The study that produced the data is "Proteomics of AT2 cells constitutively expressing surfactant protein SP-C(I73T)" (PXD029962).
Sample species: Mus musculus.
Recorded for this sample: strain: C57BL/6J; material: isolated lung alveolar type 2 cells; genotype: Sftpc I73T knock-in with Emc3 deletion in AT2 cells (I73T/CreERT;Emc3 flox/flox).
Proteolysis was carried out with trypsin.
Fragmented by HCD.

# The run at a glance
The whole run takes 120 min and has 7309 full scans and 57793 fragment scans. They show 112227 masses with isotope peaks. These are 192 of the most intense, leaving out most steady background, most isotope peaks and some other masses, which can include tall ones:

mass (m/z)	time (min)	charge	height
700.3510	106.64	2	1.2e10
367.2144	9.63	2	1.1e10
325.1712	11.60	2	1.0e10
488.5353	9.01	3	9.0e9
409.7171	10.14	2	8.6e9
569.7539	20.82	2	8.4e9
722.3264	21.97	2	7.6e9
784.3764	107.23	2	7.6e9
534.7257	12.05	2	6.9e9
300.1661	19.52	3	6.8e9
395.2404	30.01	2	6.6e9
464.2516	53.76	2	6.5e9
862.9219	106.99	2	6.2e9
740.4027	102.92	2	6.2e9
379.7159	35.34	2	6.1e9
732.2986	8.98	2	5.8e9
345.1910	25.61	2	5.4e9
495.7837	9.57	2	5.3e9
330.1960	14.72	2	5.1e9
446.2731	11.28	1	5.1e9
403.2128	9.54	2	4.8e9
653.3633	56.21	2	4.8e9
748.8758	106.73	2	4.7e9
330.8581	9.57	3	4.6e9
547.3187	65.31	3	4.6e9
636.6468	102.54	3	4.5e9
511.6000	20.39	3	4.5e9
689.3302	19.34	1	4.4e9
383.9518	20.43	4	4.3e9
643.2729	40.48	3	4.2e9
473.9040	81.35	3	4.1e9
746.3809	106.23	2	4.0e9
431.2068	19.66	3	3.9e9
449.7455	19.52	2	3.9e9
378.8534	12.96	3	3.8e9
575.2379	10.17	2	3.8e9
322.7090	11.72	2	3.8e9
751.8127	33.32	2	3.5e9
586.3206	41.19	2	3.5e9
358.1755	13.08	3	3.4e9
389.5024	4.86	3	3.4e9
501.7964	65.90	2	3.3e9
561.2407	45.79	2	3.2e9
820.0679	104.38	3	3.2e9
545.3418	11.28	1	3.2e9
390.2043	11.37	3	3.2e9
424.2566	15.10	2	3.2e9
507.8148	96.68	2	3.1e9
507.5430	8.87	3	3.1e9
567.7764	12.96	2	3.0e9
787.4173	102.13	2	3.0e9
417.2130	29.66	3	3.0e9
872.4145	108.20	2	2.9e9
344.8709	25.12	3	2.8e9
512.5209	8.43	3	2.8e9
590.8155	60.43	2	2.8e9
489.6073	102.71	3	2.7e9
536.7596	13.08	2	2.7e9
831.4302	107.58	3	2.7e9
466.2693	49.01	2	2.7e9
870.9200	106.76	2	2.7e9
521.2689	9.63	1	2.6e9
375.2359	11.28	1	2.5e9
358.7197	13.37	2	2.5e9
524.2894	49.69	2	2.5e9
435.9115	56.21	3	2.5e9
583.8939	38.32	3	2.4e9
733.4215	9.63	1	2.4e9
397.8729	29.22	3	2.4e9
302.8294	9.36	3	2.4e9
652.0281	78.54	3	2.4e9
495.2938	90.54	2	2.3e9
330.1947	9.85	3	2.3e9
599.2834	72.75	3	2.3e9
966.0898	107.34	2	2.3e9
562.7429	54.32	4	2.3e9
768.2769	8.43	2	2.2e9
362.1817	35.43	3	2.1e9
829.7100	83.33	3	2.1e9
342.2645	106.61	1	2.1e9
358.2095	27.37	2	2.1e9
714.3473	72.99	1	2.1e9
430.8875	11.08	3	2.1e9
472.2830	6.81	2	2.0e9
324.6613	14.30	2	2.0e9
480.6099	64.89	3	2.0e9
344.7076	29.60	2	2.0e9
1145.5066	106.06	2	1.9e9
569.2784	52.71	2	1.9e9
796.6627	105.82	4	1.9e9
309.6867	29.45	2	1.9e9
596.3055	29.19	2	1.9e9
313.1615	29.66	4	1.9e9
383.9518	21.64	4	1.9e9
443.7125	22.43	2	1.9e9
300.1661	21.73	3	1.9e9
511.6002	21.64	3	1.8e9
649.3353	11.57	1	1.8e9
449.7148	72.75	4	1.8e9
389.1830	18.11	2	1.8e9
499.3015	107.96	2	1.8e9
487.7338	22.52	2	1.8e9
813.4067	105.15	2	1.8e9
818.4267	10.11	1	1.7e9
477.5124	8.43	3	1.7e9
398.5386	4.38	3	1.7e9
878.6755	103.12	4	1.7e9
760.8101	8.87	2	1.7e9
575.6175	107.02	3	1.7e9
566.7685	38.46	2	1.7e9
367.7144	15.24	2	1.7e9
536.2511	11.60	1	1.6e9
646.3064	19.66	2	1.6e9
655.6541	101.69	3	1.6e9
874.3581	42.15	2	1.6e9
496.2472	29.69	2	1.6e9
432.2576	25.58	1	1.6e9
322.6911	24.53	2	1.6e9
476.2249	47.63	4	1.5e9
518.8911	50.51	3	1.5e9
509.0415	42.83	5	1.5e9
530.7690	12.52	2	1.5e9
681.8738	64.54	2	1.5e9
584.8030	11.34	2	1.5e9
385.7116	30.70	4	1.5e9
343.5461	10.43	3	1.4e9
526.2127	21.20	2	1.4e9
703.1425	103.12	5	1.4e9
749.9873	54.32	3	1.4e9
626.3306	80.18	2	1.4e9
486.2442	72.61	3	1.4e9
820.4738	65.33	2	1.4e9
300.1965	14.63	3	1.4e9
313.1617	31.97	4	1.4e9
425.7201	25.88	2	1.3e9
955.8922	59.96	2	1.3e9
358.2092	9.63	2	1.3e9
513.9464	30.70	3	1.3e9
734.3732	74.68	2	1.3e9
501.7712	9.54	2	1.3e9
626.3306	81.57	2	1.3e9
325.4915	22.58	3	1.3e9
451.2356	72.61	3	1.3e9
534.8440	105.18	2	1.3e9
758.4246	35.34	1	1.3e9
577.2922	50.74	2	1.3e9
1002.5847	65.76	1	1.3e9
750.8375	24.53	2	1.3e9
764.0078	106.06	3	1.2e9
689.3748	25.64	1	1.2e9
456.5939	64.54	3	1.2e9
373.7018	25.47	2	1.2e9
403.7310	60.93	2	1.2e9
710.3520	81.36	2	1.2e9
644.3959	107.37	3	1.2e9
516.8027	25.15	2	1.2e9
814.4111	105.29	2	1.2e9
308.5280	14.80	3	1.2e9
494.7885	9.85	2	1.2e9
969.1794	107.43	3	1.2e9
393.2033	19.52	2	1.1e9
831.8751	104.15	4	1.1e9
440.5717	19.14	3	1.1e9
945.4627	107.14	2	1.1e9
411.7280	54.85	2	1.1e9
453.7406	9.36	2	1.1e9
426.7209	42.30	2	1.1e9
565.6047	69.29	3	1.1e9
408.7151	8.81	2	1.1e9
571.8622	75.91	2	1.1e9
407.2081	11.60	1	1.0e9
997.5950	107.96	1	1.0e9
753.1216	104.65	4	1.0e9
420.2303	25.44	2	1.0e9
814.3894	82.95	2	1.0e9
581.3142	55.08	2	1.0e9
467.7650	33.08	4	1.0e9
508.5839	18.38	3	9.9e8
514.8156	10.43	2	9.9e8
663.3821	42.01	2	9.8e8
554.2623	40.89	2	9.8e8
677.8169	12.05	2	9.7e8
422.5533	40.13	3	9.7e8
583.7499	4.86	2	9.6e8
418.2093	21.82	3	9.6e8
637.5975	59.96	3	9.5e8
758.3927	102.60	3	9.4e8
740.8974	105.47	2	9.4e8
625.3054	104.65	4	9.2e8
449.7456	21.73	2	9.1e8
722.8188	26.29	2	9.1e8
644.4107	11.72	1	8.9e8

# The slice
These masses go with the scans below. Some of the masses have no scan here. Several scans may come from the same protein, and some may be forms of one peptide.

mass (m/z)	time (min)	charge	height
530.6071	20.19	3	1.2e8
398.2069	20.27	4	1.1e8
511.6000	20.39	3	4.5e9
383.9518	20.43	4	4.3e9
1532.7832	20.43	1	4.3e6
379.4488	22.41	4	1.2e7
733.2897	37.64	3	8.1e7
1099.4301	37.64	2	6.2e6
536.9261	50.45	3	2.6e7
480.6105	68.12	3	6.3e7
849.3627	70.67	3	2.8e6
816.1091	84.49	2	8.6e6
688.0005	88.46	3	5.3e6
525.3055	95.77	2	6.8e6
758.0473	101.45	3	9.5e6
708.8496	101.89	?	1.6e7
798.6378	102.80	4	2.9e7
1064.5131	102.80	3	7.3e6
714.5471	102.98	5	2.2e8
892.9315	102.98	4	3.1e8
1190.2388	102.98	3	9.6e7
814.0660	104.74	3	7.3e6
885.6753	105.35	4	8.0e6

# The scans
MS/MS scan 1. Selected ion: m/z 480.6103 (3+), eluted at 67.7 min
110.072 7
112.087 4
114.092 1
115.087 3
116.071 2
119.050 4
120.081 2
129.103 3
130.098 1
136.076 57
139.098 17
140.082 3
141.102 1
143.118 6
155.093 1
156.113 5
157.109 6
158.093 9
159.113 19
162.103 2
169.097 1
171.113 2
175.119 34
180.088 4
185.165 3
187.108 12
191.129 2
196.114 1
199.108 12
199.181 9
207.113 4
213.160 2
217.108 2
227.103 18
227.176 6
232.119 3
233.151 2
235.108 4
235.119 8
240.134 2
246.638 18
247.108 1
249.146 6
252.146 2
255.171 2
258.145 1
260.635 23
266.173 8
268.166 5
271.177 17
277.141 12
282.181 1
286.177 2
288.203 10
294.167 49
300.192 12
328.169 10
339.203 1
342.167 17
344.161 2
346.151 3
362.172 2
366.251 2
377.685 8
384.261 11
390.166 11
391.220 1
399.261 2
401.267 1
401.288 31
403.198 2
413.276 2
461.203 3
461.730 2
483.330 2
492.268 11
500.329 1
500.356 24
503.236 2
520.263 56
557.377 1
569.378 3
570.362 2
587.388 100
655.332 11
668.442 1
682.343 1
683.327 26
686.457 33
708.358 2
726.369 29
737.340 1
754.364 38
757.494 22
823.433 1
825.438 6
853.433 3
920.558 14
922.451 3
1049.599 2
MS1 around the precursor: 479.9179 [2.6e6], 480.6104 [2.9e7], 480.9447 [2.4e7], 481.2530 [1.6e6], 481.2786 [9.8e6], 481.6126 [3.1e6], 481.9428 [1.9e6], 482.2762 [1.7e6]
Fragment matches: 587.388: y5, 136.076: Imm-Y, 520.263: b4, 294.167: b2, 754.364: b6, 175.119: y1, 686.457: y6, 401.288: y3, 726.369: a6, 683.327: b5, 500.356: y4, 260.635: b4²⁺, 757.494: y7, 227.103: int(PE), 342.167: b5²⁺, 271.177: y2-NH3, 920.558: y8, 187.108: b3-H2O²⁺, 277.141: b2-NH3, 199.108: int(PE-CO), 300.192: int(SVL), 655.332: a5, 384.261: y3-NH3, 390.166: int(PEY), 492.268: a4, 288.203: y2, 199.181: int(LL-CO), 158.093: y1-NH3, 266.173: a2, 377.685: b6²⁺, 235.119: int(HP), 110.072: Imm-H, 825.438: a7, 157.109: y1-H2O, 227.176: int(LL), 143.118: int(AV-CO), 268.166: int(VSV-H2O), 207.113: int(YA-CO), 235.108: int(YA), 112.087: Imm-R-NH3, 922.451: b8-H2O, 569.378: y5-H2O, 853.433: b7, 461.203: int(PEYA), 185.165: int(VL-CO), 399.261: int(VSVL), 570.362: y5-NH3, 213.160: int(VL), 240.134: int(AVS-H2O), 503.236: b4-NH3, 286.177: int(VSV), 1049.599: y9, 413.276: int(SVLL), 171.113: int(AV), 483.330: y4-NH3, 461.730: b8-H2O²⁺, 282.181: int(SVL-H2O), 258.145: int(AVS), 196.114: b3²⁺, 391.220: b3, 668.442: y6-H2O, 737.340: b6-NH3
Match: RHPEYAVSVLLR [0.99]
From: Albumin (ALB, P02769, Bos taurus), a common contaminant

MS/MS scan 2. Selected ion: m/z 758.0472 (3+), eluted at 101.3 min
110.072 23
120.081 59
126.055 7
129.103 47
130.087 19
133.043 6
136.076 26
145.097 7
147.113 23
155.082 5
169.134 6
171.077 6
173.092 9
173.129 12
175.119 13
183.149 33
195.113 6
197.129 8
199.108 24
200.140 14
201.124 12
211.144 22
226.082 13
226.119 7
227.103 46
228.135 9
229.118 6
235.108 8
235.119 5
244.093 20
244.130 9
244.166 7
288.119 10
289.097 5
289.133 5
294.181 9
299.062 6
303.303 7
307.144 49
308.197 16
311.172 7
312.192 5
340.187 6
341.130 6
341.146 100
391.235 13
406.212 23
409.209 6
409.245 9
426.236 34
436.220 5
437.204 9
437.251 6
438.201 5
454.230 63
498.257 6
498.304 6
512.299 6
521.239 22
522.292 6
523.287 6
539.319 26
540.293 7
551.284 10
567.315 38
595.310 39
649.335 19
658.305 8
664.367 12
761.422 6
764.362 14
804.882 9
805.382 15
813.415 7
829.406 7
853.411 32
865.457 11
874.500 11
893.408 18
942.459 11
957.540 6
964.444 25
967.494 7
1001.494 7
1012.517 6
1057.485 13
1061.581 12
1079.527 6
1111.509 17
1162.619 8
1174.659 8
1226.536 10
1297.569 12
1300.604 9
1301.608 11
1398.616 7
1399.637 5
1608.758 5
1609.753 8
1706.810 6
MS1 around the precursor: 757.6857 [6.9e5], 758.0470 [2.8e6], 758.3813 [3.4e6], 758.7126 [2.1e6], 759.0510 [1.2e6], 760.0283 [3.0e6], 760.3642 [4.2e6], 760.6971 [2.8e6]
Fragment matches: 341.146: int(PEN), 454.230: b4, 120.081: Imm-F, 307.144: y2, 129.103: y1-H2O, 227.103: int(PE), 595.310: int(PPLTAD), 567.315: b5, 426.236: a4, 183.149: a2, 853.411: y15²⁺, 539.319: a5, 964.444: y8, 199.108: int(PE-CO), 147.113: y1, 406.212: y3, 211.144: b2, 521.239: y4, 244.093: int(EN), 649.335: y5, 130.087: y1-NH3, 893.408: y7, 1111.509: y9, 308.197: int(LPP), 805.382: y14²⁺ iso1, 764.362: y6, 200.140: int(NL-CO), 226.082: int(EN-H2O), 664.367: b6, 1297.569: y11, 874.500: b8, 288.119: int(TAD), 1226.536: y10, 551.284: int(PENLP), 409.245: int(PPLT), 437.204: b4-NH3, 173.092: int(TA), 244.130: int(DK), 804.882: y14²⁺, 228.135: int(NL), 1609.753: y14 iso1, 1398.616: y12, 145.097: int(TA-CO), 133.043: Imm-C(cam), 498.257: int(PLTAD), 340.187: b3, 761.422: b7, 957.540: b9-H2O, 195.113: int(PP), 1608.758: y14, 312.192: a3, 436.220: b4-H2O, 155.082: int(TA-H2O), 289.133: y2-H2O, 438.201: y7-H2O²⁺
Match: IPENLPPLTADFAEDKDVC(+57.02)K [0.99]
From: Albumin (ALB, P02769, Bos taurus), a common contaminant

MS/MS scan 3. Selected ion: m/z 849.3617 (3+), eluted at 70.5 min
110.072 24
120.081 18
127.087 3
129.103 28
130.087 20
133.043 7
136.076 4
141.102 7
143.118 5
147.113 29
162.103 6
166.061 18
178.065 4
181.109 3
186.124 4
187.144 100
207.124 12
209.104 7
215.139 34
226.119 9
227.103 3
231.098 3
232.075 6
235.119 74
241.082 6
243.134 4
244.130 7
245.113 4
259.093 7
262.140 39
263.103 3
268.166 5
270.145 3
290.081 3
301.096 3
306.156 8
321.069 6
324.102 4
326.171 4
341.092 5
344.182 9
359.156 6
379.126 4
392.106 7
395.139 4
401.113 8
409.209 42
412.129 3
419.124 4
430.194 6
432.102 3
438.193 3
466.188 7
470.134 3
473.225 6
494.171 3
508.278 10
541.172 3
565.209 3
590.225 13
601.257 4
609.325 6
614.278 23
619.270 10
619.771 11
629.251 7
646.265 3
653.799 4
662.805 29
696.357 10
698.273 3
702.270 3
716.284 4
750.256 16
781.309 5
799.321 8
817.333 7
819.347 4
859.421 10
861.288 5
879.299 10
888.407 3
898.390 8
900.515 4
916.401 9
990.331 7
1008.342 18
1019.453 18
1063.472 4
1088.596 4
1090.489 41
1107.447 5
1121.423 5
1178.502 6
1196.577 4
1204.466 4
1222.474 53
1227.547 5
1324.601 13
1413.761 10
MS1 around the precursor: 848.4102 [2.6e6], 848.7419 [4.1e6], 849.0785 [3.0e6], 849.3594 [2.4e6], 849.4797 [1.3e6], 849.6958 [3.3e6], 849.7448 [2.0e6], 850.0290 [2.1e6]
Fragment matches: 187.144: a2, 235.119: int(PH), 1222.474: b10, 409.209: y3, 1090.489: y9, 262.140: y2, 215.139: b2, 147.113: y1, 662.805: y11²⁺, 129.103: y1-H2O, 110.072: Imm-H, 614.278: y10²⁺, 130.087: y1-NH3, 120.081: Imm-F, 1019.453: y8, 1324.601: y11, 207.124: int(PH-CO), 696.357: y6, 859.421: y7, 508.278: y4, 344.182: b3, 401.113: int(EEC(+57.02)-H2O), 306.156: int(PHA), 629.251: int(PHAC(+57.02)Y), 209.104: int(HA), 466.188: int(PHAC(+57.02)), 133.043: Imm-C(cam), 244.130: y2-H2O, 259.093: int(EE), 392.106: int(C(+57.02)C(+57.02)A), 232.075: int(C(+57.02)A), 321.069: int(C(+57.02)C(+57.02)), 359.156: int(KDD), 473.225: b4, 609.325: y5, 430.194: int(AKDD), 241.082: int(EE-H2O), 1107.447: b9, 1227.547: y10, 326.171: b3-H2O, 419.124: int(EEC(+57.02)), 653.799: y11-H2O²⁺, 243.134: int(LE), 1204.466: b10-H2O, 324.102: int(C(+57.02)Y), 716.284: int(PHAC(+57.02)YS), 245.113: y2-NH3, 136.076: Imm-Y, 395.139: int(AC(+57.02)Y), 290.081: int(EC(+57.02)), 263.103: int(FD), 231.098: int(EE-CO), 181.109: int(HA-CO)
Match: TLEEC(+57.02)C(+57.02)AKDDPHAC(+57.02)YSTVFDK [0.99]
From: Albumin (ALB, P02769, Bos taurus), a common contaminant

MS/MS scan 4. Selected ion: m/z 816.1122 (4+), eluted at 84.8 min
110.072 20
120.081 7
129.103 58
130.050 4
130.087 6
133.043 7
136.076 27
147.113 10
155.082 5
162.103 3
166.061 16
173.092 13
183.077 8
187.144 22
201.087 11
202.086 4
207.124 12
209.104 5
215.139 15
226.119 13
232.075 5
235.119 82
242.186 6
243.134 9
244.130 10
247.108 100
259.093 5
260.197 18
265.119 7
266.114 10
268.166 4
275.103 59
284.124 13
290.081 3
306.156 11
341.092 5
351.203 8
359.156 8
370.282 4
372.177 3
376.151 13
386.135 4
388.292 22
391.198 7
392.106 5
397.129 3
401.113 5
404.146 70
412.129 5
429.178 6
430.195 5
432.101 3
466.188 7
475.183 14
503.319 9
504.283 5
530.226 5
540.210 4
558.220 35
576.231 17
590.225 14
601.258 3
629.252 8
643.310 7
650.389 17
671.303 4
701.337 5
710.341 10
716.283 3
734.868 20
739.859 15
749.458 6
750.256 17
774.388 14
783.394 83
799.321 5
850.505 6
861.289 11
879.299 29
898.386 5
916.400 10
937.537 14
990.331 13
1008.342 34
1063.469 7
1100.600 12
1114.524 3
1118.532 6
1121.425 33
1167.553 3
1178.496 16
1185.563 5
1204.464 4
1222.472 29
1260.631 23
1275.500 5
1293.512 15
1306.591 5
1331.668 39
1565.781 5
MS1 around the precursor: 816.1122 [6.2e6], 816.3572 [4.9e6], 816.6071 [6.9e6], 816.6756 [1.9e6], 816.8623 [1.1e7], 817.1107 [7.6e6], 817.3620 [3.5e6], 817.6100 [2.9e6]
Fragment matches: 783.394: y13²⁺, 235.119: int(PH), 404.146: b3, 275.103: b2-H2O, 129.103: y1-H2O, 1331.668: y11, 558.220: b5-H2O, 136.076: Imm-Y, 1260.631: y10, 187.144: int(TL-CO), 388.292: y3, 110.072: Imm-H, 734.868: y12²⁺, 260.197: y2, 650.389: y5, 576.231: b5, 215.139: int(TL), 475.183: b4, 937.537: y8, 774.388: y13-H2O²⁺, 284.124: int(E(-18.01)AT), 173.092: int(AT), 376.151: a3, 207.124: int(PH-CO), 1100.600: y9, 306.156: int(PHA), 147.113: y1, 266.114: int(E(-18.01)AT-H2O), 244.130: int(KD), 503.319: y4, 243.134: int(LE), 183.077: int(E(-18.01)A), 359.156: int(KDD), 629.252: int(PHAC(+57.02)Y), 466.188: int(PHAC(+57.02)), 120.081: Imm-F, 133.043: Imm-C(cam), 265.119: a2, 391.198: int(FDK), 850.505: y7, 130.087: y1-NH3, 749.458: y6, 242.186: y2-H2O, 430.195: int(AKDD), 1565.781: y13, 209.104: int(HA), 232.075: int(C(+57.02)A), 155.082: int(E(-18.01)A-CO), 392.106: int(C(+57.02)C(+57.02)A), 504.283: int(FDKL), 259.093: int(EE), 671.303: b6-H2O, 370.282: y3-H2O, 386.135: b3-H2O, 290.081: int(EC(+57.02)), 372.177: int(LEE), 716.283: int(PHAC(+57.02)YS)
Match: EYE(-18.01)ATLEEC(+57.02)C(+57.02)AKDDPHAC(+57.02)YSTVFDKLK [0.45] or E(-18.01)YEATLEEC(+57.02)C(+57.02)AKDDPHAC(+57.02)YSTVFDKLK [0.25] or EYEAT(-18.01)LEEC(+57.02)C(+57.02)AKDDPHAC(+57.02)YSTVFDKLK [0.20]
From: Albumin (ALB, P02769, Bos taurus), a common contaminant

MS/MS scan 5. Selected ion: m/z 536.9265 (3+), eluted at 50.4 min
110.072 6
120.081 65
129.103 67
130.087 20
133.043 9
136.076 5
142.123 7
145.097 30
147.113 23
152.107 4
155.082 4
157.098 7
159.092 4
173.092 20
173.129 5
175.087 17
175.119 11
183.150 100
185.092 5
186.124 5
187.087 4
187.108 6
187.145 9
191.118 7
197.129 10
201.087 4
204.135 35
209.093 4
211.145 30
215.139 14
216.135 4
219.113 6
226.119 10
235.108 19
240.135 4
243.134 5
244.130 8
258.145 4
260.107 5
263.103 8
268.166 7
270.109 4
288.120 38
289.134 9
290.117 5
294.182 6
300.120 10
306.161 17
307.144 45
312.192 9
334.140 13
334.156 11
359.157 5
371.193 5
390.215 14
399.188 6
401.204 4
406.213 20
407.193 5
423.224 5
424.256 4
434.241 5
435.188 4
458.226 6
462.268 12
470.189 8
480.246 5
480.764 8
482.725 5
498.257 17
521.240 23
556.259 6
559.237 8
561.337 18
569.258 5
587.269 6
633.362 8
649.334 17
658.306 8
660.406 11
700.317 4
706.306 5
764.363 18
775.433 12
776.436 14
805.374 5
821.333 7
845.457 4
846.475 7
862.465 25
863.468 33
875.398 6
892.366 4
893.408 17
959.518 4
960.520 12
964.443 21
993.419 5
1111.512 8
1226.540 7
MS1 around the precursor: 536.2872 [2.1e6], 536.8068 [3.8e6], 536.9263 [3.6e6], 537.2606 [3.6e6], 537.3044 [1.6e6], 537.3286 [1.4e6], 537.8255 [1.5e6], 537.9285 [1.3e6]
Against scan 2, the neutral mass is about 663.36 Da lighter. Shared peaks include scan 2's y3, y4, y5, y6, y7, y8, y9 and y10. Moved by the same mass: scan 2's b8 to 211.145 (b2 here).
Fragment matches: 183.150: a2, 129.103: y1-H2O, 120.081: Imm-F, 307.144: y2, 288.120: int(TAD), 211.145: b2, 147.113: y1, 521.240: y4, 964.443: y8, 130.087: y1-NH3, 406.213: y3, 764.363: y6, 893.408: y7, 649.334: y5, 498.257: b5, 334.140: int(ADF), 133.043: Imm-C(cam), 289.134: y2-H2O, 312.192: b3, 1111.512: y9, 1226.540: y10, 294.182: b3-H2O, 458.226: int(DKDV), 875.398: y7-H2O, 556.259: y9²⁺, 482.725: y8²⁺, 359.157: int(DKD), 480.246: b5-H2O, 290.117: y2-NH3, 270.109: int(TAD-H2O), 401.204: int(LTAD), 435.188: int(TADF)
Match: PLTADFAEDKDVC(+57.02)K [0.99]
From: Albumin (ALB, P02769, Bos taurus), a common contaminant

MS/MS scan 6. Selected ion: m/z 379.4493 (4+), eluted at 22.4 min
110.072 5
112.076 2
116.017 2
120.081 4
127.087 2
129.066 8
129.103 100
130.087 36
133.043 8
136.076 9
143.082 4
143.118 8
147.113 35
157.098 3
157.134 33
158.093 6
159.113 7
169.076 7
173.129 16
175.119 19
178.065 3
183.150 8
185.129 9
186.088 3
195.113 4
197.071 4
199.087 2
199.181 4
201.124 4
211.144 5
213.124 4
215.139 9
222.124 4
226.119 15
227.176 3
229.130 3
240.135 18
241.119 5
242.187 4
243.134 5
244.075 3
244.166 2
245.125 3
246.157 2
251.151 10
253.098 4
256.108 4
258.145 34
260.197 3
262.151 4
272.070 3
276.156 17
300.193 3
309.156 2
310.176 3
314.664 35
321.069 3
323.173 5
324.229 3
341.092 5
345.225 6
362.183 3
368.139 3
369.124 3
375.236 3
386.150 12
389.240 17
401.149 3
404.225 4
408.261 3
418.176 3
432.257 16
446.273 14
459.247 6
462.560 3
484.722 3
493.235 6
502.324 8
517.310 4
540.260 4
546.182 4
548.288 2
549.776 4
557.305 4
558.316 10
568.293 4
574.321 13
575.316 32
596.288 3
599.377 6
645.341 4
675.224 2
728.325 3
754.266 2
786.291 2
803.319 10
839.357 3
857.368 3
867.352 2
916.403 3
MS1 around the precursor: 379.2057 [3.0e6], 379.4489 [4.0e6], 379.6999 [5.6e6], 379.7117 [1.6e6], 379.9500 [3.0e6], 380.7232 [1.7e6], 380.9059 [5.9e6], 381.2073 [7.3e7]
Fragment matches: 129.103: y1-H2O, 130.087: y1-NH3, 147.113: y1, 258.145: y2-H2O, 389.240: y3, 276.156: y2, 386.150: int(C(+57.02)D(-18.01)K), 133.043: Imm-C(cam), 502.324: y4, 599.377: y5, 323.173: int(D(-18.01)KP), 242.187: b2, 546.182: int(C(+57.02)C(+57.02)D(-18.01)K), 916.403: b7, 324.229: int(PLL), 300.193: y5²⁺, 418.176: int(KEC(+57.02))
Match: LKEC(+57.02)C(+57.02)D(-18.01)KPLLEK [0.55] or LKE(-18.01)C(+57.02)C(+57.02)DKPLLEK [0.35]
From: Albumin (ALB, P02769, Bos taurus), a common contaminant

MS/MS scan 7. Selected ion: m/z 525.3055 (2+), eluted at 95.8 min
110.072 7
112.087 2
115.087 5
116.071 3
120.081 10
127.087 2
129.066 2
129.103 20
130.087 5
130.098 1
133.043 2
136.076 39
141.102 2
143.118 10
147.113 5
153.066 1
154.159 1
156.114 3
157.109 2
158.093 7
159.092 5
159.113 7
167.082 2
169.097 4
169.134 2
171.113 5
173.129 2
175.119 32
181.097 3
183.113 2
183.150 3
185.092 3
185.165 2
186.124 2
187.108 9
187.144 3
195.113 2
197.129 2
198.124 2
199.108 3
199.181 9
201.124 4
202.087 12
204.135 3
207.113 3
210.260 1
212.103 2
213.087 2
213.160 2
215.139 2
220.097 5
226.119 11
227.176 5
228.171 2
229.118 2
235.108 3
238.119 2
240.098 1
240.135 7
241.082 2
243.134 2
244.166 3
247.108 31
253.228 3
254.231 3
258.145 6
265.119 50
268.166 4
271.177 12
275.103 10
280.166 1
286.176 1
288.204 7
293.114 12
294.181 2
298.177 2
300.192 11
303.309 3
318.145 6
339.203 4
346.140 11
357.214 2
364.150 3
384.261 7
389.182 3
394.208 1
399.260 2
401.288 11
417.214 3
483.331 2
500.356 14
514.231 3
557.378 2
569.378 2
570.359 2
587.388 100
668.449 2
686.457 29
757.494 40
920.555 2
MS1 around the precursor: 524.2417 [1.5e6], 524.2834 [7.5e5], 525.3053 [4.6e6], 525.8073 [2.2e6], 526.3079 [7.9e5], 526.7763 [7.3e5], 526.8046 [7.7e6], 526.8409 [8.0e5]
Compared with scan 1, this peptide measures about 390.21 Da lighter. The peaks in common include that scan's y1, y2, y3, y4, y5, y6, y7 and y8. Moved by the same mass: scan 1's b5 to 293.114 (b2 here), b6 to 364.150 (b3 here).
Fragment matches: 587.388: y5, 265.119: a2, 757.494: y7, 136.076: Imm-Y, 175.119: y1, 686.457: y6, 500.356: y4, 271.177: y2-NH3, 293.114: b2, 346.140: b3-H2O, 300.192: int(SVL), 401.288: y3, 143.118: int(AV-CO), 275.103: b2-H2O, 199.181: int(LL-CO), 187.108: int(VS), 384.261: y3-NH3, 159.113: int(VS-CO), 240.135: int(AVS-H2O), 288.204: y2, 158.093: y1-NH3, 258.145: int(AVS), 171.113: int(AV), 227.176: int(LL), 268.166: int(VSV-H2O), 169.097: int(VS-H2O), 235.108: int(YA), 364.150: b3, 207.113: int(YA-CO), 570.359: y5-NH3, 213.160: int(VL), 157.109: y1-H2O, 185.165: int(VL-CO), 357.214: int(AVSV), 668.449: y6-H2O, 920.555: y8, 112.087: Imm-R-NH3, 483.331: y4-NH3, 399.260: int(VSVL), 569.378: y5-H2O, 286.176: int(VSV)
Match: EYAVSVLLR [0.99]
From: Albumin (ALB, P02769, Bos taurus), a common contaminant

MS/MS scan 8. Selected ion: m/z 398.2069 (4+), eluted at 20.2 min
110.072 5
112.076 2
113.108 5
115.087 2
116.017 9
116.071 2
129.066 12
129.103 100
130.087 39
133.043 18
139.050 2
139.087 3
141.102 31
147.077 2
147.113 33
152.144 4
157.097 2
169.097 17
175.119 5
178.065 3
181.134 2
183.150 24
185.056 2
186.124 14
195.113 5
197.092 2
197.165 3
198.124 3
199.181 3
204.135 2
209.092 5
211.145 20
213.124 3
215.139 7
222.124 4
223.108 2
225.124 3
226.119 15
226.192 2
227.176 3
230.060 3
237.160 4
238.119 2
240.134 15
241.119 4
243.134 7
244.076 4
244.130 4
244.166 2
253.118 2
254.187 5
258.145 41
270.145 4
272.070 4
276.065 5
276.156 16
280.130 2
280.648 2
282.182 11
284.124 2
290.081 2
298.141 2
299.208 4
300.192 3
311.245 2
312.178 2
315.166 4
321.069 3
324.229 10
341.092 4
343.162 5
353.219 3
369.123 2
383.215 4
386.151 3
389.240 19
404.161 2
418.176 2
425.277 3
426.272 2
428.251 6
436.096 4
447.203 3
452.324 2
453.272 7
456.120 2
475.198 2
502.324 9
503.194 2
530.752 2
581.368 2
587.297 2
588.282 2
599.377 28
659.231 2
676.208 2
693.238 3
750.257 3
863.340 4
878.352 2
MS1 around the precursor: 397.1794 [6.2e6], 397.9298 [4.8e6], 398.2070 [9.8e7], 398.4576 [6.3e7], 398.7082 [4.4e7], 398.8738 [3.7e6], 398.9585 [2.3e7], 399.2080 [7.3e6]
Fragment matches: 129.103: y1-H2O, 258.145: y2-H2O, 130.087: y1-NH3, 147.113: y1, 141.102: b2-H2O²⁺, 599.377: y5, 389.240: y3, 133.043: Imm-C(cam), 276.156: y2, 282.182: b2-NH3, 324.229: int(PLL), 502.324: y4, 453.272: int(PLLE), 428.251: b3, 863.340: b6, 299.208: b2, 436.096: int(C(+57.02)C(+57.02)D), 300.192: y5²⁺, 588.282: b4, 581.368: y5-H2O, 418.176: int(KEC(+57.02)), 452.324: int(KPLL), 404.161: int(C(+57.02)DK)
Match: (+57.02)-LKEC(+57.02)C(+57.02)DKPLLEK [0.55] or LK(+57.02)EC(+57.02)C(+57.02)DKPLLEK [0.20]
From: Albumin (ALB, P02769, Bos taurus), a common contaminant, if the peptide is right

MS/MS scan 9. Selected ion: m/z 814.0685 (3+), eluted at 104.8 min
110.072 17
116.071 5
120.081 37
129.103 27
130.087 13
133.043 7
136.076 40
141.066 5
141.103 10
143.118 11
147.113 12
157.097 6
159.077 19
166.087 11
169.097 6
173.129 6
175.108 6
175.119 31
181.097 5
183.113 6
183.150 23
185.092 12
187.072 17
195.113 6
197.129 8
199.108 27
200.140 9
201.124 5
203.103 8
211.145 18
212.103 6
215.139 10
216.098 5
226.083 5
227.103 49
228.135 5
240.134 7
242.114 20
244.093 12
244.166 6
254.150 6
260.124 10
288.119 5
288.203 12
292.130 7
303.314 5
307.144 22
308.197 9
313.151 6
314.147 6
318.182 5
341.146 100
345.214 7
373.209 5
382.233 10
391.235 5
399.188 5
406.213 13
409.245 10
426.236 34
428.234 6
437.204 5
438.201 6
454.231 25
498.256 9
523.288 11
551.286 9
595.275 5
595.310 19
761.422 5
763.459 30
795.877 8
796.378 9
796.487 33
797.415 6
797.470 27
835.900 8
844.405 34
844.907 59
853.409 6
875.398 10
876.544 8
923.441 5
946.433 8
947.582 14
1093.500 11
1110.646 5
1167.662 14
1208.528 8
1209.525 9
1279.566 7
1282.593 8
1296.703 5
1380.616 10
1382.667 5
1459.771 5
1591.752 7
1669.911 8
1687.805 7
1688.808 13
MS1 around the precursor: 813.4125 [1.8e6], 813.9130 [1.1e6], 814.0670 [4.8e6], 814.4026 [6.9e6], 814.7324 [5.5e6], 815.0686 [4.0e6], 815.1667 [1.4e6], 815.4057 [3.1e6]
Fragment matches: 844.907: y15²⁺ iso1, 120.081: Imm-F, 844.405: y15²⁺, 129.103: y1-H2O, 307.144: y2, 159.077: a2, 187.072: b2, 130.087: y1-NH3, 1688.808: y15 iso1, 406.213: y3, 147.113: y1, 1093.500: y9, 1380.616: y12, 875.398: y7, 1209.525: y10 iso1, 796.378: y14²⁺ iso1, 1208.528: y10, 795.877: y14²⁺, 835.900: y15-NH3²⁺, 946.433: y8, 1279.566: y11, 1687.805: y15, 133.043: Imm-C(cam), 438.201: y7²⁺
Match: DAIPENLPPLTADFAEDKD(-18.01)VC(+57.02)K [0.35] or DAIPENLPPLTADFAED(-18.01)KDVC(+57.02)K [0.35] or DAIPENLPPLTADFAE(-18.01)DKDVC(+57.02)K [0.20]
From: Albumin (ALB, P02769, Bos taurus), a common contaminant

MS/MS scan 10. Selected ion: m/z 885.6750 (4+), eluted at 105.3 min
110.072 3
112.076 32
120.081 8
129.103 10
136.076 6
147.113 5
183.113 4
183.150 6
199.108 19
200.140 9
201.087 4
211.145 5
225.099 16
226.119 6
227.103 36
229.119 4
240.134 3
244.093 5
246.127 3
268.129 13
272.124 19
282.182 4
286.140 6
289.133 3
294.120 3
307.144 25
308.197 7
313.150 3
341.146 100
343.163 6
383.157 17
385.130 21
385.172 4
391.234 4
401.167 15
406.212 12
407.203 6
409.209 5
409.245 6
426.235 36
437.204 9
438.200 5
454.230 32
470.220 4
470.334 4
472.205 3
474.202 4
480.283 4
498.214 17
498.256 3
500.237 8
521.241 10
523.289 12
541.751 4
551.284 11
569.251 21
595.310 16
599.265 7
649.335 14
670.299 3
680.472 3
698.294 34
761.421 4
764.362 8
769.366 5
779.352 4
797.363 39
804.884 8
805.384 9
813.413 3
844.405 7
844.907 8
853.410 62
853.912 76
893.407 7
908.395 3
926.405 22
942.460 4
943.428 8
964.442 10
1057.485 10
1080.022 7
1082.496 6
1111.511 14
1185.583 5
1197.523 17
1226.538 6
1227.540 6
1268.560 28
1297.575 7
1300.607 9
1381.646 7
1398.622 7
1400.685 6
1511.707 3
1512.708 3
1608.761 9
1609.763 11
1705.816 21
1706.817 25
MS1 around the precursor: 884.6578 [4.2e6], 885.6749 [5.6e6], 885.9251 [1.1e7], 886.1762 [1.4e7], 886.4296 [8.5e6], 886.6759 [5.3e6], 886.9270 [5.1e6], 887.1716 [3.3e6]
Compared with scan 2, this peptide measures about 1267.55 Da heavier. The peaks in common include that scan's y8, y9, y10, y11, y12, y14, y14²⁺ and y15²⁺.
Fragment matches: 341.146: int(PEN), 853.912: y15²⁺ iso1, 853.410: y15²⁺, 797.363: b7, 227.103: int(PE), 698.294: b6, 454.230: int(IPEN), 1268.560: b11, 1706.817: y15 iso1, 307.144: y2, 926.405: b8, 385.130: b3, 1705.816: y15, 569.251: b5, 199.108: int(PE-CO), 272.124: int(K(+27.99)D), 1197.523: b10, 383.157: int(EK(+27.99)D-H2O), 498.214: b4, 595.310: int(PPLTAD), 225.099: b2, 401.167: int(EK(+27.99)D), 1111.511: y9, 649.335: y5, 268.129: int(EK(+27.99)-H2O), 406.212: y3, 551.284: int(PENLP), 1609.763: y14 iso1, 521.241: y4, 129.103: y1-H2O, 964.442: y8, 805.384: y14²⁺ iso1, 1608.761: y14, 844.907: y15-H2O²⁺ iso1, 804.884: y14²⁺, 764.362: y6, 500.237: int(VEK(+27.99)D), 120.081: Imm-F, 308.197: int(LPP), 1297.575: y11, 599.265: b10²⁺, 1080.022: y19²⁺, 893.407: y7, 1398.622: y12, 1381.646: b12, 844.405: y15-H2O²⁺, 343.163: int(K(+27.99)DA), 183.150: int(IP-CO), 1227.540: y10 iso1, 1226.538: y10, 286.140: int(EK(+27.99)), 409.245: int(PPLT), 1082.496: b9, 438.200: y7-H2O²⁺, 244.093: int(EN), 211.145: int(IP), 147.113: y1, 769.366: a7, 480.283: int(PPLTA), 541.751: b9²⁺, 229.119: int(EV), 779.352: b7-H2O, 474.202: int(C(+57.02)IAE), 201.087: int(AE), 470.220: a4, 282.182: int(AIP), 498.256: int(PLTAD), 1512.708: y13 iso1, 289.133: y2-H2O, 908.395: b8-H2O, 472.205: int(EK(+27.99)DA), 670.299: a6, 1511.707: y13, 110.072: Imm-H
Match: SHC(+57.02)IAEVEK(+27.99)DAIPENLPPLTADFAEDKDVC(+57.02)K [0.90]
From: Albumin (ALB, P02769, Bos taurus), a common contaminant

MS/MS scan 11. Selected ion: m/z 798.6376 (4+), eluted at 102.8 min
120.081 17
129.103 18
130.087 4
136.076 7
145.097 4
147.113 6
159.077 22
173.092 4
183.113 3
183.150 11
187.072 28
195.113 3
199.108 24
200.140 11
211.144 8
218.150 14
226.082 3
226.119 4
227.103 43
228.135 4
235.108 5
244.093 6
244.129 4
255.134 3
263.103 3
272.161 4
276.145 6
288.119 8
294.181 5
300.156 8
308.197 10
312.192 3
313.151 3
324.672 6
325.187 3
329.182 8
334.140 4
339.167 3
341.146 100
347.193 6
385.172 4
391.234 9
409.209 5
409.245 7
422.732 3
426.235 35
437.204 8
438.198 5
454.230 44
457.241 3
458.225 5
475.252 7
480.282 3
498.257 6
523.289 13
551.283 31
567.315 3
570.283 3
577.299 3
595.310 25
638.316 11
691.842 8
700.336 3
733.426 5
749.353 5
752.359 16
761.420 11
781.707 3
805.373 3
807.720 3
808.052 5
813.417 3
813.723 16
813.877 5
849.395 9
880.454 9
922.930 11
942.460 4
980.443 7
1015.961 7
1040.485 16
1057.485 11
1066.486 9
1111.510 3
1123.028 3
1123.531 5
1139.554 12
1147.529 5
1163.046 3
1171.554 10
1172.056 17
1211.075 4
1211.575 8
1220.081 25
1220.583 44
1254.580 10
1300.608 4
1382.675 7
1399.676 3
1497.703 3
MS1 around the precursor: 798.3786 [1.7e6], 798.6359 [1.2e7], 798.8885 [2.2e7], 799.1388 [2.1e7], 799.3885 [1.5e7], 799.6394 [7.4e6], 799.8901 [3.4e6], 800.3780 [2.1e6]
Fragment matches: 341.146: int(PEN), 1220.583: b22²⁺, 454.230: int(IPEN), 227.103: int(PE), 551.283: int(PENLP), 187.072: b2, 595.310: int(PPLTAD), 1220.081: y21²⁺, 199.108: int(PE-CO), 159.077: a2, 129.103: y1-H2O, 1172.056: y20²⁺ iso1, 120.081: Imm-F, 813.723: y21³⁺, 1040.485: y8, 752.359: y6, 218.150: y2, 1139.554: y9, 1057.485: y18-H2O²⁺, 638.316: y5, 200.140: y2-H2O, 183.150: int(IP-CO), 922.930: y15²⁺, 1171.554: y20²⁺, 1254.580: y10, 308.197: int(LPP), 1066.486: y18²⁺, 880.454: y7, 849.395: y14²⁺, 1211.575: b22-H2O²⁺, 300.156: b3, 691.842: y11²⁺, 288.119: int(TAD), 211.144: int(IP), 329.182: y3-H2O, 980.443: y16²⁺, 475.252: y4, 136.076: Imm-Y, 1382.675: y11, 1015.961: y17²⁺, 409.245: int(PPLT), 498.257: int(PLTAD), 147.113: y1, 244.093: int(EN), 347.193: y3, 1147.529: b21-H2O²⁺, 1123.531: y19²⁺ iso1, 458.225: y4-NH3, 749.353: y12²⁺, 235.108: int(DF-CO), 294.181: int(PLT-H2O), 813.877: y13²⁺, 130.087: y1-NH3, 1211.075: y21-H2O²⁺, 334.140: int(ADF), 173.092: int(TA), 145.097: int(TA-CO), 244.129: int(DK), 272.161: a3, 228.135: int(NL), 226.082: int(EN-H2O), 480.282: int(PPLTA), 195.113: int(PP), 312.192: int(PLT), 457.241: y4-H2O, 1497.703: y12, 1123.028: y19²⁺, 1163.046: y20-NH3²⁺, 263.103: int(DF), 570.283: y9²⁺, 325.187: int(NLP)
Match: DAIPENLPPLTADFAEDKDVC(+57.02)KNYQEAK [0.99]
From: Albumin (ALB, P02769, Bos taurus), a common contaminant

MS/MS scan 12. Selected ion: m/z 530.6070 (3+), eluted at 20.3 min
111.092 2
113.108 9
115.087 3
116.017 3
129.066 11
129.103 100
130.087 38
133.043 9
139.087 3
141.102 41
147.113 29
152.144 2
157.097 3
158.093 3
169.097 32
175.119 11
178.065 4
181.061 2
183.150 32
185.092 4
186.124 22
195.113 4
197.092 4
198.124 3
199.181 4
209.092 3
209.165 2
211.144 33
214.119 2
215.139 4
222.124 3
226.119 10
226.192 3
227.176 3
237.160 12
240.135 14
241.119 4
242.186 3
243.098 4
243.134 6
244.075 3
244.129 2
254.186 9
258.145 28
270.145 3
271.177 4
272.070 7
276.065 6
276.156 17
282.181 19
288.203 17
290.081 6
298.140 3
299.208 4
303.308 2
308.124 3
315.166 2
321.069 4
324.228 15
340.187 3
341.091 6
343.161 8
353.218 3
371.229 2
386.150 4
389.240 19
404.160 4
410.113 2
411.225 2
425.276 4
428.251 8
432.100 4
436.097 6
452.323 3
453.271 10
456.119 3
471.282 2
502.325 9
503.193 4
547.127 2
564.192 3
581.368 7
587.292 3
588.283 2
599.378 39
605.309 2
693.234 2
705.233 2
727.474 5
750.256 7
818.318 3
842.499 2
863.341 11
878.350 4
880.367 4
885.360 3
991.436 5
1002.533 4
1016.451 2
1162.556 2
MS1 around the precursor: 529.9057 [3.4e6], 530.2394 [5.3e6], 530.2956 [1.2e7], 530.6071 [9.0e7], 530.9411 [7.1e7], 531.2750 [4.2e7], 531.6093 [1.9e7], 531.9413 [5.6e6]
Fragment matches: 129.103: y1-H2O, 141.102: b2-H2O²⁺, 599.378: y5, 130.087: y1-NH3, 147.113: y1, 258.145: y2-H2O, 389.240: y3, 282.181: b2-NH3, 276.156: y2, 324.228: int(PLL), 863.341: b6, 453.271: int(PLLE), 502.325: y4, 133.043: Imm-C(cam), 428.251: b3, 581.368: y5-H2O, 436.097: int(C(+57.02)C(+57.02)D), 727.474: y6, 991.436: b7, 299.208: b2, 1002.533: y8, 404.160: int(C(+57.02)DK), 564.192: int(C(+57.02)C(+57.02)DK), 452.323: int(KPLL), 842.499: y7, 371.229: y3-H2O, 1162.556: y9, 588.283: b4, 411.225: b3-NH3
Match: LK(+57.02)EC(+57.02)C(+57.02)DKPLLEK [0.40] or (+57.02)-LKEC(+57.02)C(+57.02)DKPLLEK [0.30]
From: Albumin (ALB, P02769, Bos taurus), a common contaminant, if the peptide is right

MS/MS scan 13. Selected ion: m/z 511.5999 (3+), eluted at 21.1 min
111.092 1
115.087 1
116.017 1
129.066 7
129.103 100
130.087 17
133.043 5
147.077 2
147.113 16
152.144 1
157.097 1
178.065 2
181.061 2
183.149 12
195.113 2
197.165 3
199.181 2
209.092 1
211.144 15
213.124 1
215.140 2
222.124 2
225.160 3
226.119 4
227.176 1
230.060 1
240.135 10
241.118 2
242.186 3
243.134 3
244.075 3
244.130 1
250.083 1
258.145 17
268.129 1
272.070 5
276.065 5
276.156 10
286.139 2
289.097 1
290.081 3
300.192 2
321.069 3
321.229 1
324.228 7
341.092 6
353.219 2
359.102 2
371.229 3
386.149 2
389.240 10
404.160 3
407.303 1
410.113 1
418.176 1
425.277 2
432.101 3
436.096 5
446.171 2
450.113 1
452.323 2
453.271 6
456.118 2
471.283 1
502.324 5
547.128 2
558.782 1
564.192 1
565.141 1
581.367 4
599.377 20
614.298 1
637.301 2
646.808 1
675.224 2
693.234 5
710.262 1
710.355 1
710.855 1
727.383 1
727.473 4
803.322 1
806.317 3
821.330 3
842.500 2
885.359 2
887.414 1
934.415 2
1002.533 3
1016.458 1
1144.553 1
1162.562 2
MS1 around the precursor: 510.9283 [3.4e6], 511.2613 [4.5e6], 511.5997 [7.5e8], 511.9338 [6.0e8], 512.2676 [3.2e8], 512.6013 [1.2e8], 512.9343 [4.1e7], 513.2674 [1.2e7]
Fragment matches: 129.103: y1-H2O, 599.377: y5, 130.087: y1-NH3, 258.145: y2-H2O, 147.113: y1, 276.156: y2, 389.240: y3, 324.228: int(PLL), 453.271: int(PLLE), 133.043: Imm-C(cam), 436.096: int(C(+57.02)C(+57.02)D), 502.324: y4, 581.367: y5-H2O, 727.473: y6, 242.186: b2, 1002.533: y8, 404.160: int(C(+57.02)DK), 806.317: b6, 371.229: b3, 432.101: int(EC(+57.02)C(+57.02)-H2O), 225.160: b2-NH3, 452.323: int(KPLL), 842.500: y7, 934.415: b7, 300.192: y5²⁺, 637.301: y10-H2O²⁺, 353.219: b3-H2O, 1162.562: y9, 564.192: int(C(+57.02)C(+57.02)DK), 418.176: int(KEC(+57.02)), 450.113: int(EC(+57.02)C(+57.02)), 565.141: int(EC(+57.02)C(+57.02)D), 1144.553: b9, 710.855: y11²⁺ iso1, 710.355: y11²⁺
Match: LKEC(+57.02)C(+57.02)DKPLLEK [0.99]
From: Albumin (ALB, P02769, Bos taurus), a common contaminant

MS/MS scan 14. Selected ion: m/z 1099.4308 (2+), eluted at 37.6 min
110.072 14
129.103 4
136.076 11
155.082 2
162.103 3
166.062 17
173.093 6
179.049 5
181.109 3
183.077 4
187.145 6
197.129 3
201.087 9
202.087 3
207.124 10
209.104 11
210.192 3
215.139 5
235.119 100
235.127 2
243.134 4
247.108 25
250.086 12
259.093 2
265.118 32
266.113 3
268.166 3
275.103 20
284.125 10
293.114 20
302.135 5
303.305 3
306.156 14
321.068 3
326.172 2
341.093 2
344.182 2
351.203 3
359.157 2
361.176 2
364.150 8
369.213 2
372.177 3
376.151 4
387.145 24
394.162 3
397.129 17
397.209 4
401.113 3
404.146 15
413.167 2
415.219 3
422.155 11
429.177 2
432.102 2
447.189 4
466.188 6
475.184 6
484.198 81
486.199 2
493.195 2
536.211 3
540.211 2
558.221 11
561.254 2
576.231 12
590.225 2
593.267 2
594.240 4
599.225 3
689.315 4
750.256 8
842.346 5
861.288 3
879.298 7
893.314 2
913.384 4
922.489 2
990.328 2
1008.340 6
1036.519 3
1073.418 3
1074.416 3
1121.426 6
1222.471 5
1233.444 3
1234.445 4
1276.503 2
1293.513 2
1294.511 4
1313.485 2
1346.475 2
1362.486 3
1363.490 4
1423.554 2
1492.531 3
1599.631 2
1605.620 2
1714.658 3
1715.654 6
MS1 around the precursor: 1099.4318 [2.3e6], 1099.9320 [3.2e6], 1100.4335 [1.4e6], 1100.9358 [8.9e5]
Fragment matches: 235.119: int(PH), 484.198: y4, 265.118: a2, 387.145: y3, 275.103: b2-H2O, 293.114: b2, 404.146: b3-H2O, 306.156: int(PHA), 110.072: Imm-H, 576.231: b5-H2O, 250.086: y2, 209.104: int(HA), 136.076: Imm-Y, 422.155: b3, 207.124: int(PH-CO), 284.125: int(EAT-H2O), 201.087: int(EA), 364.150: int(YEA), 466.188: y4-H2O, 187.145: int(TL-CO), 475.184: b4-H2O, 173.093: int(AT), 179.049: y1, 215.139: int(TL), 302.135: int(EAT), 842.346: y7, 594.240: b5, 689.315: b6-H2O, 1363.490: y11 iso1, 183.077: int(EA-H2O), 243.134: int(LE), 1234.445: y10 iso1, 913.384: y8, 181.109: int(HA-CO), 415.219: int(EATL), 1074.416: y9 iso1, 1073.418: y9, 321.068: int(C(+57.02)C(+57.02)), 394.162: a3, 1714.658: b14, 197.129: int(TL-H2O), 599.225: y5, 1233.444: y10, 1362.486: y11, 372.177: int(LEE), 326.172: int(TLE-H2O), 259.093: int(EE), 155.082: int(AT-H2O), 1599.631: b13, 493.195: b4, 359.157: int(KDD), 344.182: int(TLE)
Match: EYEATLEEC(+57.02)C(+57.02)AKDDPHAC(+57.02) [0.99]
From: Albumin (ALB, P02769, Bos taurus), a common contaminant

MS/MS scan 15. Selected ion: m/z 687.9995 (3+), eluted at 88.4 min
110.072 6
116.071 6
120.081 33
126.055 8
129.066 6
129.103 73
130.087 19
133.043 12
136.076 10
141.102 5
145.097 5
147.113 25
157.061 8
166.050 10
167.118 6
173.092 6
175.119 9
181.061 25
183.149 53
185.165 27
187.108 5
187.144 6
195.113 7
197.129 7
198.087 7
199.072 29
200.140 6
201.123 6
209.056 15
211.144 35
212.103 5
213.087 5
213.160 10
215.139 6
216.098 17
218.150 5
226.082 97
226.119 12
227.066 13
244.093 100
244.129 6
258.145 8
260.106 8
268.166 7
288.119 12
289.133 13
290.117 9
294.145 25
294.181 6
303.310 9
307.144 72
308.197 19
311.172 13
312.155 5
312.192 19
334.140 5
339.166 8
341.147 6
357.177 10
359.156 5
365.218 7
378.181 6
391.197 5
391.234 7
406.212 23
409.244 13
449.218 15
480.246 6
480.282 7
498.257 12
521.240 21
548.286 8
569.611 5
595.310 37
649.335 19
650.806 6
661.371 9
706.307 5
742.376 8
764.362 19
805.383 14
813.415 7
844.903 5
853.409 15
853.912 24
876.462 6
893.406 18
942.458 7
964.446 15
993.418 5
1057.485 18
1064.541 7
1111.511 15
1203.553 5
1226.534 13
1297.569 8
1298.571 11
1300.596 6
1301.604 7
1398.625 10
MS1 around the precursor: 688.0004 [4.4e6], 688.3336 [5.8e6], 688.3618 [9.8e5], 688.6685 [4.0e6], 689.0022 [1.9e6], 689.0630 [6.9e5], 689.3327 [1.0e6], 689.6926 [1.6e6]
Against scan 2, this peptide measures about 210.14 Da lighter. Shared peaks include scan 2's y6, y7, y8, y9, y10, y11, y12 and y15²⁺. Moved by the same mass: that scan's b4 to 244.093 (b2 here), b5 to 357.177 (b3 here).
Fragment matches: 244.093: b2, 226.082: b2-H2O, 129.103: y1-H2O, 307.144: y2, 595.310: int(PPLTAD), 120.081: Imm-F, 147.113: y1, 853.912: y15²⁺ iso1, 406.212: y3, 521.240: y4, 130.087: y1-NH3, 312.192: int(PLT), 649.335: y5, 764.362: y6, 308.197: int(LPP), 893.406: y7, 216.098: a2, 1111.511: y9, 853.409: y15²⁺, 964.446: y8, 289.133: y2-H2O, 227.066: b2-NH3, 409.244: int(PPLT), 1226.534: y10, 288.119: int(TAD), 498.257: int(PLTAD), 133.043: Imm-C(cam), 1298.571: y11 iso1, 357.177: b3, 1398.625: y12, 290.117: y2-NH3, 339.166: b3-H2O, 1297.569: y11, 480.282: int(PPLTA), 294.181: int(PLT-H2O), 359.156: int(DKD), 844.903: y15-NH3²⁺, 334.140: int(ADF)
Match: ENLPPLTADFAEDKDVC(+57.02)K [0.99]
From: Albumin (ALB, P02769, Bos taurus), a common contaminant

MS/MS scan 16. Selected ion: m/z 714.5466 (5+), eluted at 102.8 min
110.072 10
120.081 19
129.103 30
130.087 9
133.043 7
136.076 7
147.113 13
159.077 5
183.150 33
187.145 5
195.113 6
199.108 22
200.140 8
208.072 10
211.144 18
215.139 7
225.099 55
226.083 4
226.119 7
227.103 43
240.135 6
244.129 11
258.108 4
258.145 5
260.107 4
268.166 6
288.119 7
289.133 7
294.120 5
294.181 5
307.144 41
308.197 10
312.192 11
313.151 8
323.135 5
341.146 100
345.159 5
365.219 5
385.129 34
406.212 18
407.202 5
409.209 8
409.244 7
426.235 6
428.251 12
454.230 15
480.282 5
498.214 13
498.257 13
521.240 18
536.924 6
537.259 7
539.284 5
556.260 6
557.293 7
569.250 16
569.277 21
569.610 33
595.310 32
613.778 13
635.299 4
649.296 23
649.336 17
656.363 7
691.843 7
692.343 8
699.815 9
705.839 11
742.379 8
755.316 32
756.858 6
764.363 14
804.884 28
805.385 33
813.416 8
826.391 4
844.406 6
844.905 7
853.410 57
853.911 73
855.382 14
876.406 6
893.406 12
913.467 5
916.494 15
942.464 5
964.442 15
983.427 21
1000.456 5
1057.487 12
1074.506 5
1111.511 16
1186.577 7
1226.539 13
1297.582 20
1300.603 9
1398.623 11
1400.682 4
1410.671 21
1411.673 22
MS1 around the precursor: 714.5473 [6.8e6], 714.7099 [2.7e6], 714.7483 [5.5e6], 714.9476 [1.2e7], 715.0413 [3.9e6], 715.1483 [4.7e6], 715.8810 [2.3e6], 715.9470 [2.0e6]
Relative to scan 10, the neutral mass is about 29.03 Da heavier. Recurring here: that scan's y4, y5, y6, y7, y8, y12, y14²⁺ and y15²⁺. Moved by the same mass, divided by the ion's charge: that scan's b9 to 1111.511, b9²⁺ to 556.260, b10 to 1226.539, b10²⁺ to 613.778, b11 to 1297.582.
Fragment matches: 341.146: int(PEN), 853.911: y15²⁺ iso1, 853.410: y15²⁺, 225.099: b2, 227.103: int(PE), 307.144: y2, 385.129: b3, 805.385: y14²⁺ iso1, 569.610: y15³⁺ iso1, 183.150: int(IP-CO), 595.310: int(PPLTAD), 755.316: b6, 129.103: y1-H2O, 804.884: y14²⁺, 649.296: b11²⁺, 199.108: int(PE-CO), 1411.673: b12 iso1, 983.427: b8, 1410.671: b12, 569.277: y15³⁺, 1297.582: b11, 120.081: Imm-F, 521.240: y4, 406.212: y3, 211.144: int(IP), 649.336: y5, 569.250: b5, 1111.511: b9, 454.230: int(IPEN), 964.442: y8, 764.363: y6, 498.214: b4, 613.778: b10²⁺, 147.113: y1, 498.257: int(PLTAD), 1226.539: b10, 893.406: y7, 428.251: int(KDAI), 244.129: int(KD), 705.839: b12²⁺, 1398.623: y12, 312.192: int(PLT), 110.072: Imm-H, 308.197: int(LPP), 699.815: y12²⁺, 130.087: y1-NH3, 844.905: y15-H2O²⁺ iso1, 409.244: int(PPLT), 289.133: y2-H2O, 288.119: int(TAD), 215.139: int(LT), 133.043: Imm-C(cam), 537.259: y14³⁺ iso1, 844.406: y15-H2O²⁺, 556.260: b9²⁺, 195.113: int(PP), 240.135: int(EK-H2O), 536.924: y14³⁺, 187.145: int(LT-CO), 294.181: int(PLT-H2O), 480.282: int(PPLTA), 258.145: int(EK), 323.135: int(PEN-H2O), 345.159: int(C(+57.02)IA), 258.108: int(AE(+57.02)), 260.107: int(VC(+57.02))
Match: SHC(+57.02)IAE(+57.02)VEKDAIPENLPPLTADFAEDKDVC(+57.02)K [0.85]
From: Albumin (ALB, P02769, Bos taurus), a common contaminant

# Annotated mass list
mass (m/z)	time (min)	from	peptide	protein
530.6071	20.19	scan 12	LK(+57.02)EC(+57.02)C(+57.02)DKPLLEK (only a guess)	ALB of Bos taurus, a contaminant, if the peptide is right
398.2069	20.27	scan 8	(+57.02)-LKEC(+57.02)C(+57.02)DKPLLEK (uncertain)	ALB of Bos taurus, a contaminant, if the peptide is right
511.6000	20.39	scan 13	LKEC(+57.02)C(+57.02)DKPLLEK	ALB of Bos taurus, a contaminant
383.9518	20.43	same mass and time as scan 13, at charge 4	LKEC(+57.02)C(+57.02)DKPLLEK	ALB of Bos taurus, a contaminant
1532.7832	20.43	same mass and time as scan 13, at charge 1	LKEC(+57.02)C(+57.02)DKPLLEK	ALB of Bos taurus, a contaminant
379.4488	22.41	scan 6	LKEC(+57.02)C(+57.02)D(-18.01)KPLLEK (site uncertain)	ALB of Bos taurus, a contaminant
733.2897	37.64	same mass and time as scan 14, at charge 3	EYEATLEEC(+57.02)C(+57.02)AKDDPHAC(+57.02)	ALB of Bos taurus, a contaminant
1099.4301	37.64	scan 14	EYEATLEEC(+57.02)C(+57.02)AKDDPHAC(+57.02)	ALB of Bos taurus, a contaminant
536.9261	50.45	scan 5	PLTADFAEDKDVC(+57.02)K	ALB of Bos taurus, a contaminant
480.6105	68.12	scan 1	RHPEYAVSVLLR	ALB of Bos taurus, a contaminant
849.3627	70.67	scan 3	TLEEC(+57.02)C(+57.02)AKDDPHAC(+57.02)YSTVFDK	ALB of Bos taurus, a contaminant
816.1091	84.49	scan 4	EYE(-18.01)ATLEEC(+57.02)C(+57.02)AKDDPHAC(+57.02)YSTVFDKLK (site uncertain)	ALB of Bos taurus, a contaminant
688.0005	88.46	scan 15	ENLPPLTADFAEDKDVC(+57.02)K	ALB of Bos taurus, a contaminant
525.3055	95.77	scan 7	EYAVSVLLR	ALB of Bos taurus, a contaminant
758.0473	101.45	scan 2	IPENLPPLTADFAEDKDVC(+57.02)K	ALB of Bos taurus, a contaminant
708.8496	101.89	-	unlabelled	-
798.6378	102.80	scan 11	DAIPENLPPLTADFAEDKDVC(+57.02)KNYQEAK	ALB of Bos taurus, a contaminant
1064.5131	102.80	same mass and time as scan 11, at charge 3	DAIPENLPPLTADFAEDKDVC(+57.02)KNYQEAK	ALB of Bos taurus, a contaminant
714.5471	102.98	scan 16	SHC(+57.02)IAE(+57.02)VEKDAIPENLPPLTADFAEDKDVC(+57.02)K	ALB of Bos taurus, a contaminant
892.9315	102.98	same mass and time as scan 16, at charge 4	SHC(+57.02)IAE(+57.02)VEKDAIPENLPPLTADFAEDKDVC(+57.02)K	ALB of Bos taurus, a contaminant
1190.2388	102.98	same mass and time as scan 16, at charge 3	SHC(+57.02)IAE(+57.02)VEKDAIPENLPPLTADFAEDKDVC(+57.02)K	ALB of Bos taurus, a contaminant
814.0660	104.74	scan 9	DAIPENLPPLTADFAEDKD(-18.01)VC(+57.02)K (site uncertain)	ALB of Bos taurus, a contaminant
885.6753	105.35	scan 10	SHC(+57.02)IAEVEK(+27.99)DAIPENLPPLTADFAEDKDVC(+57.02)K	ALB of Bos taurus, a contaminant

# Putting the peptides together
- Scans 1, 2, 3, 4, 5, 6, 7, 9, 10, 11, 13, 14, 15 and 16: 12 peptides of Albumin (ALB, P02769, Bos taurus), a common contaminant. These scans cover residues 298-346, 360-371 and 375-401 of its 607 residues. Scans 8 and 12 may belong here too.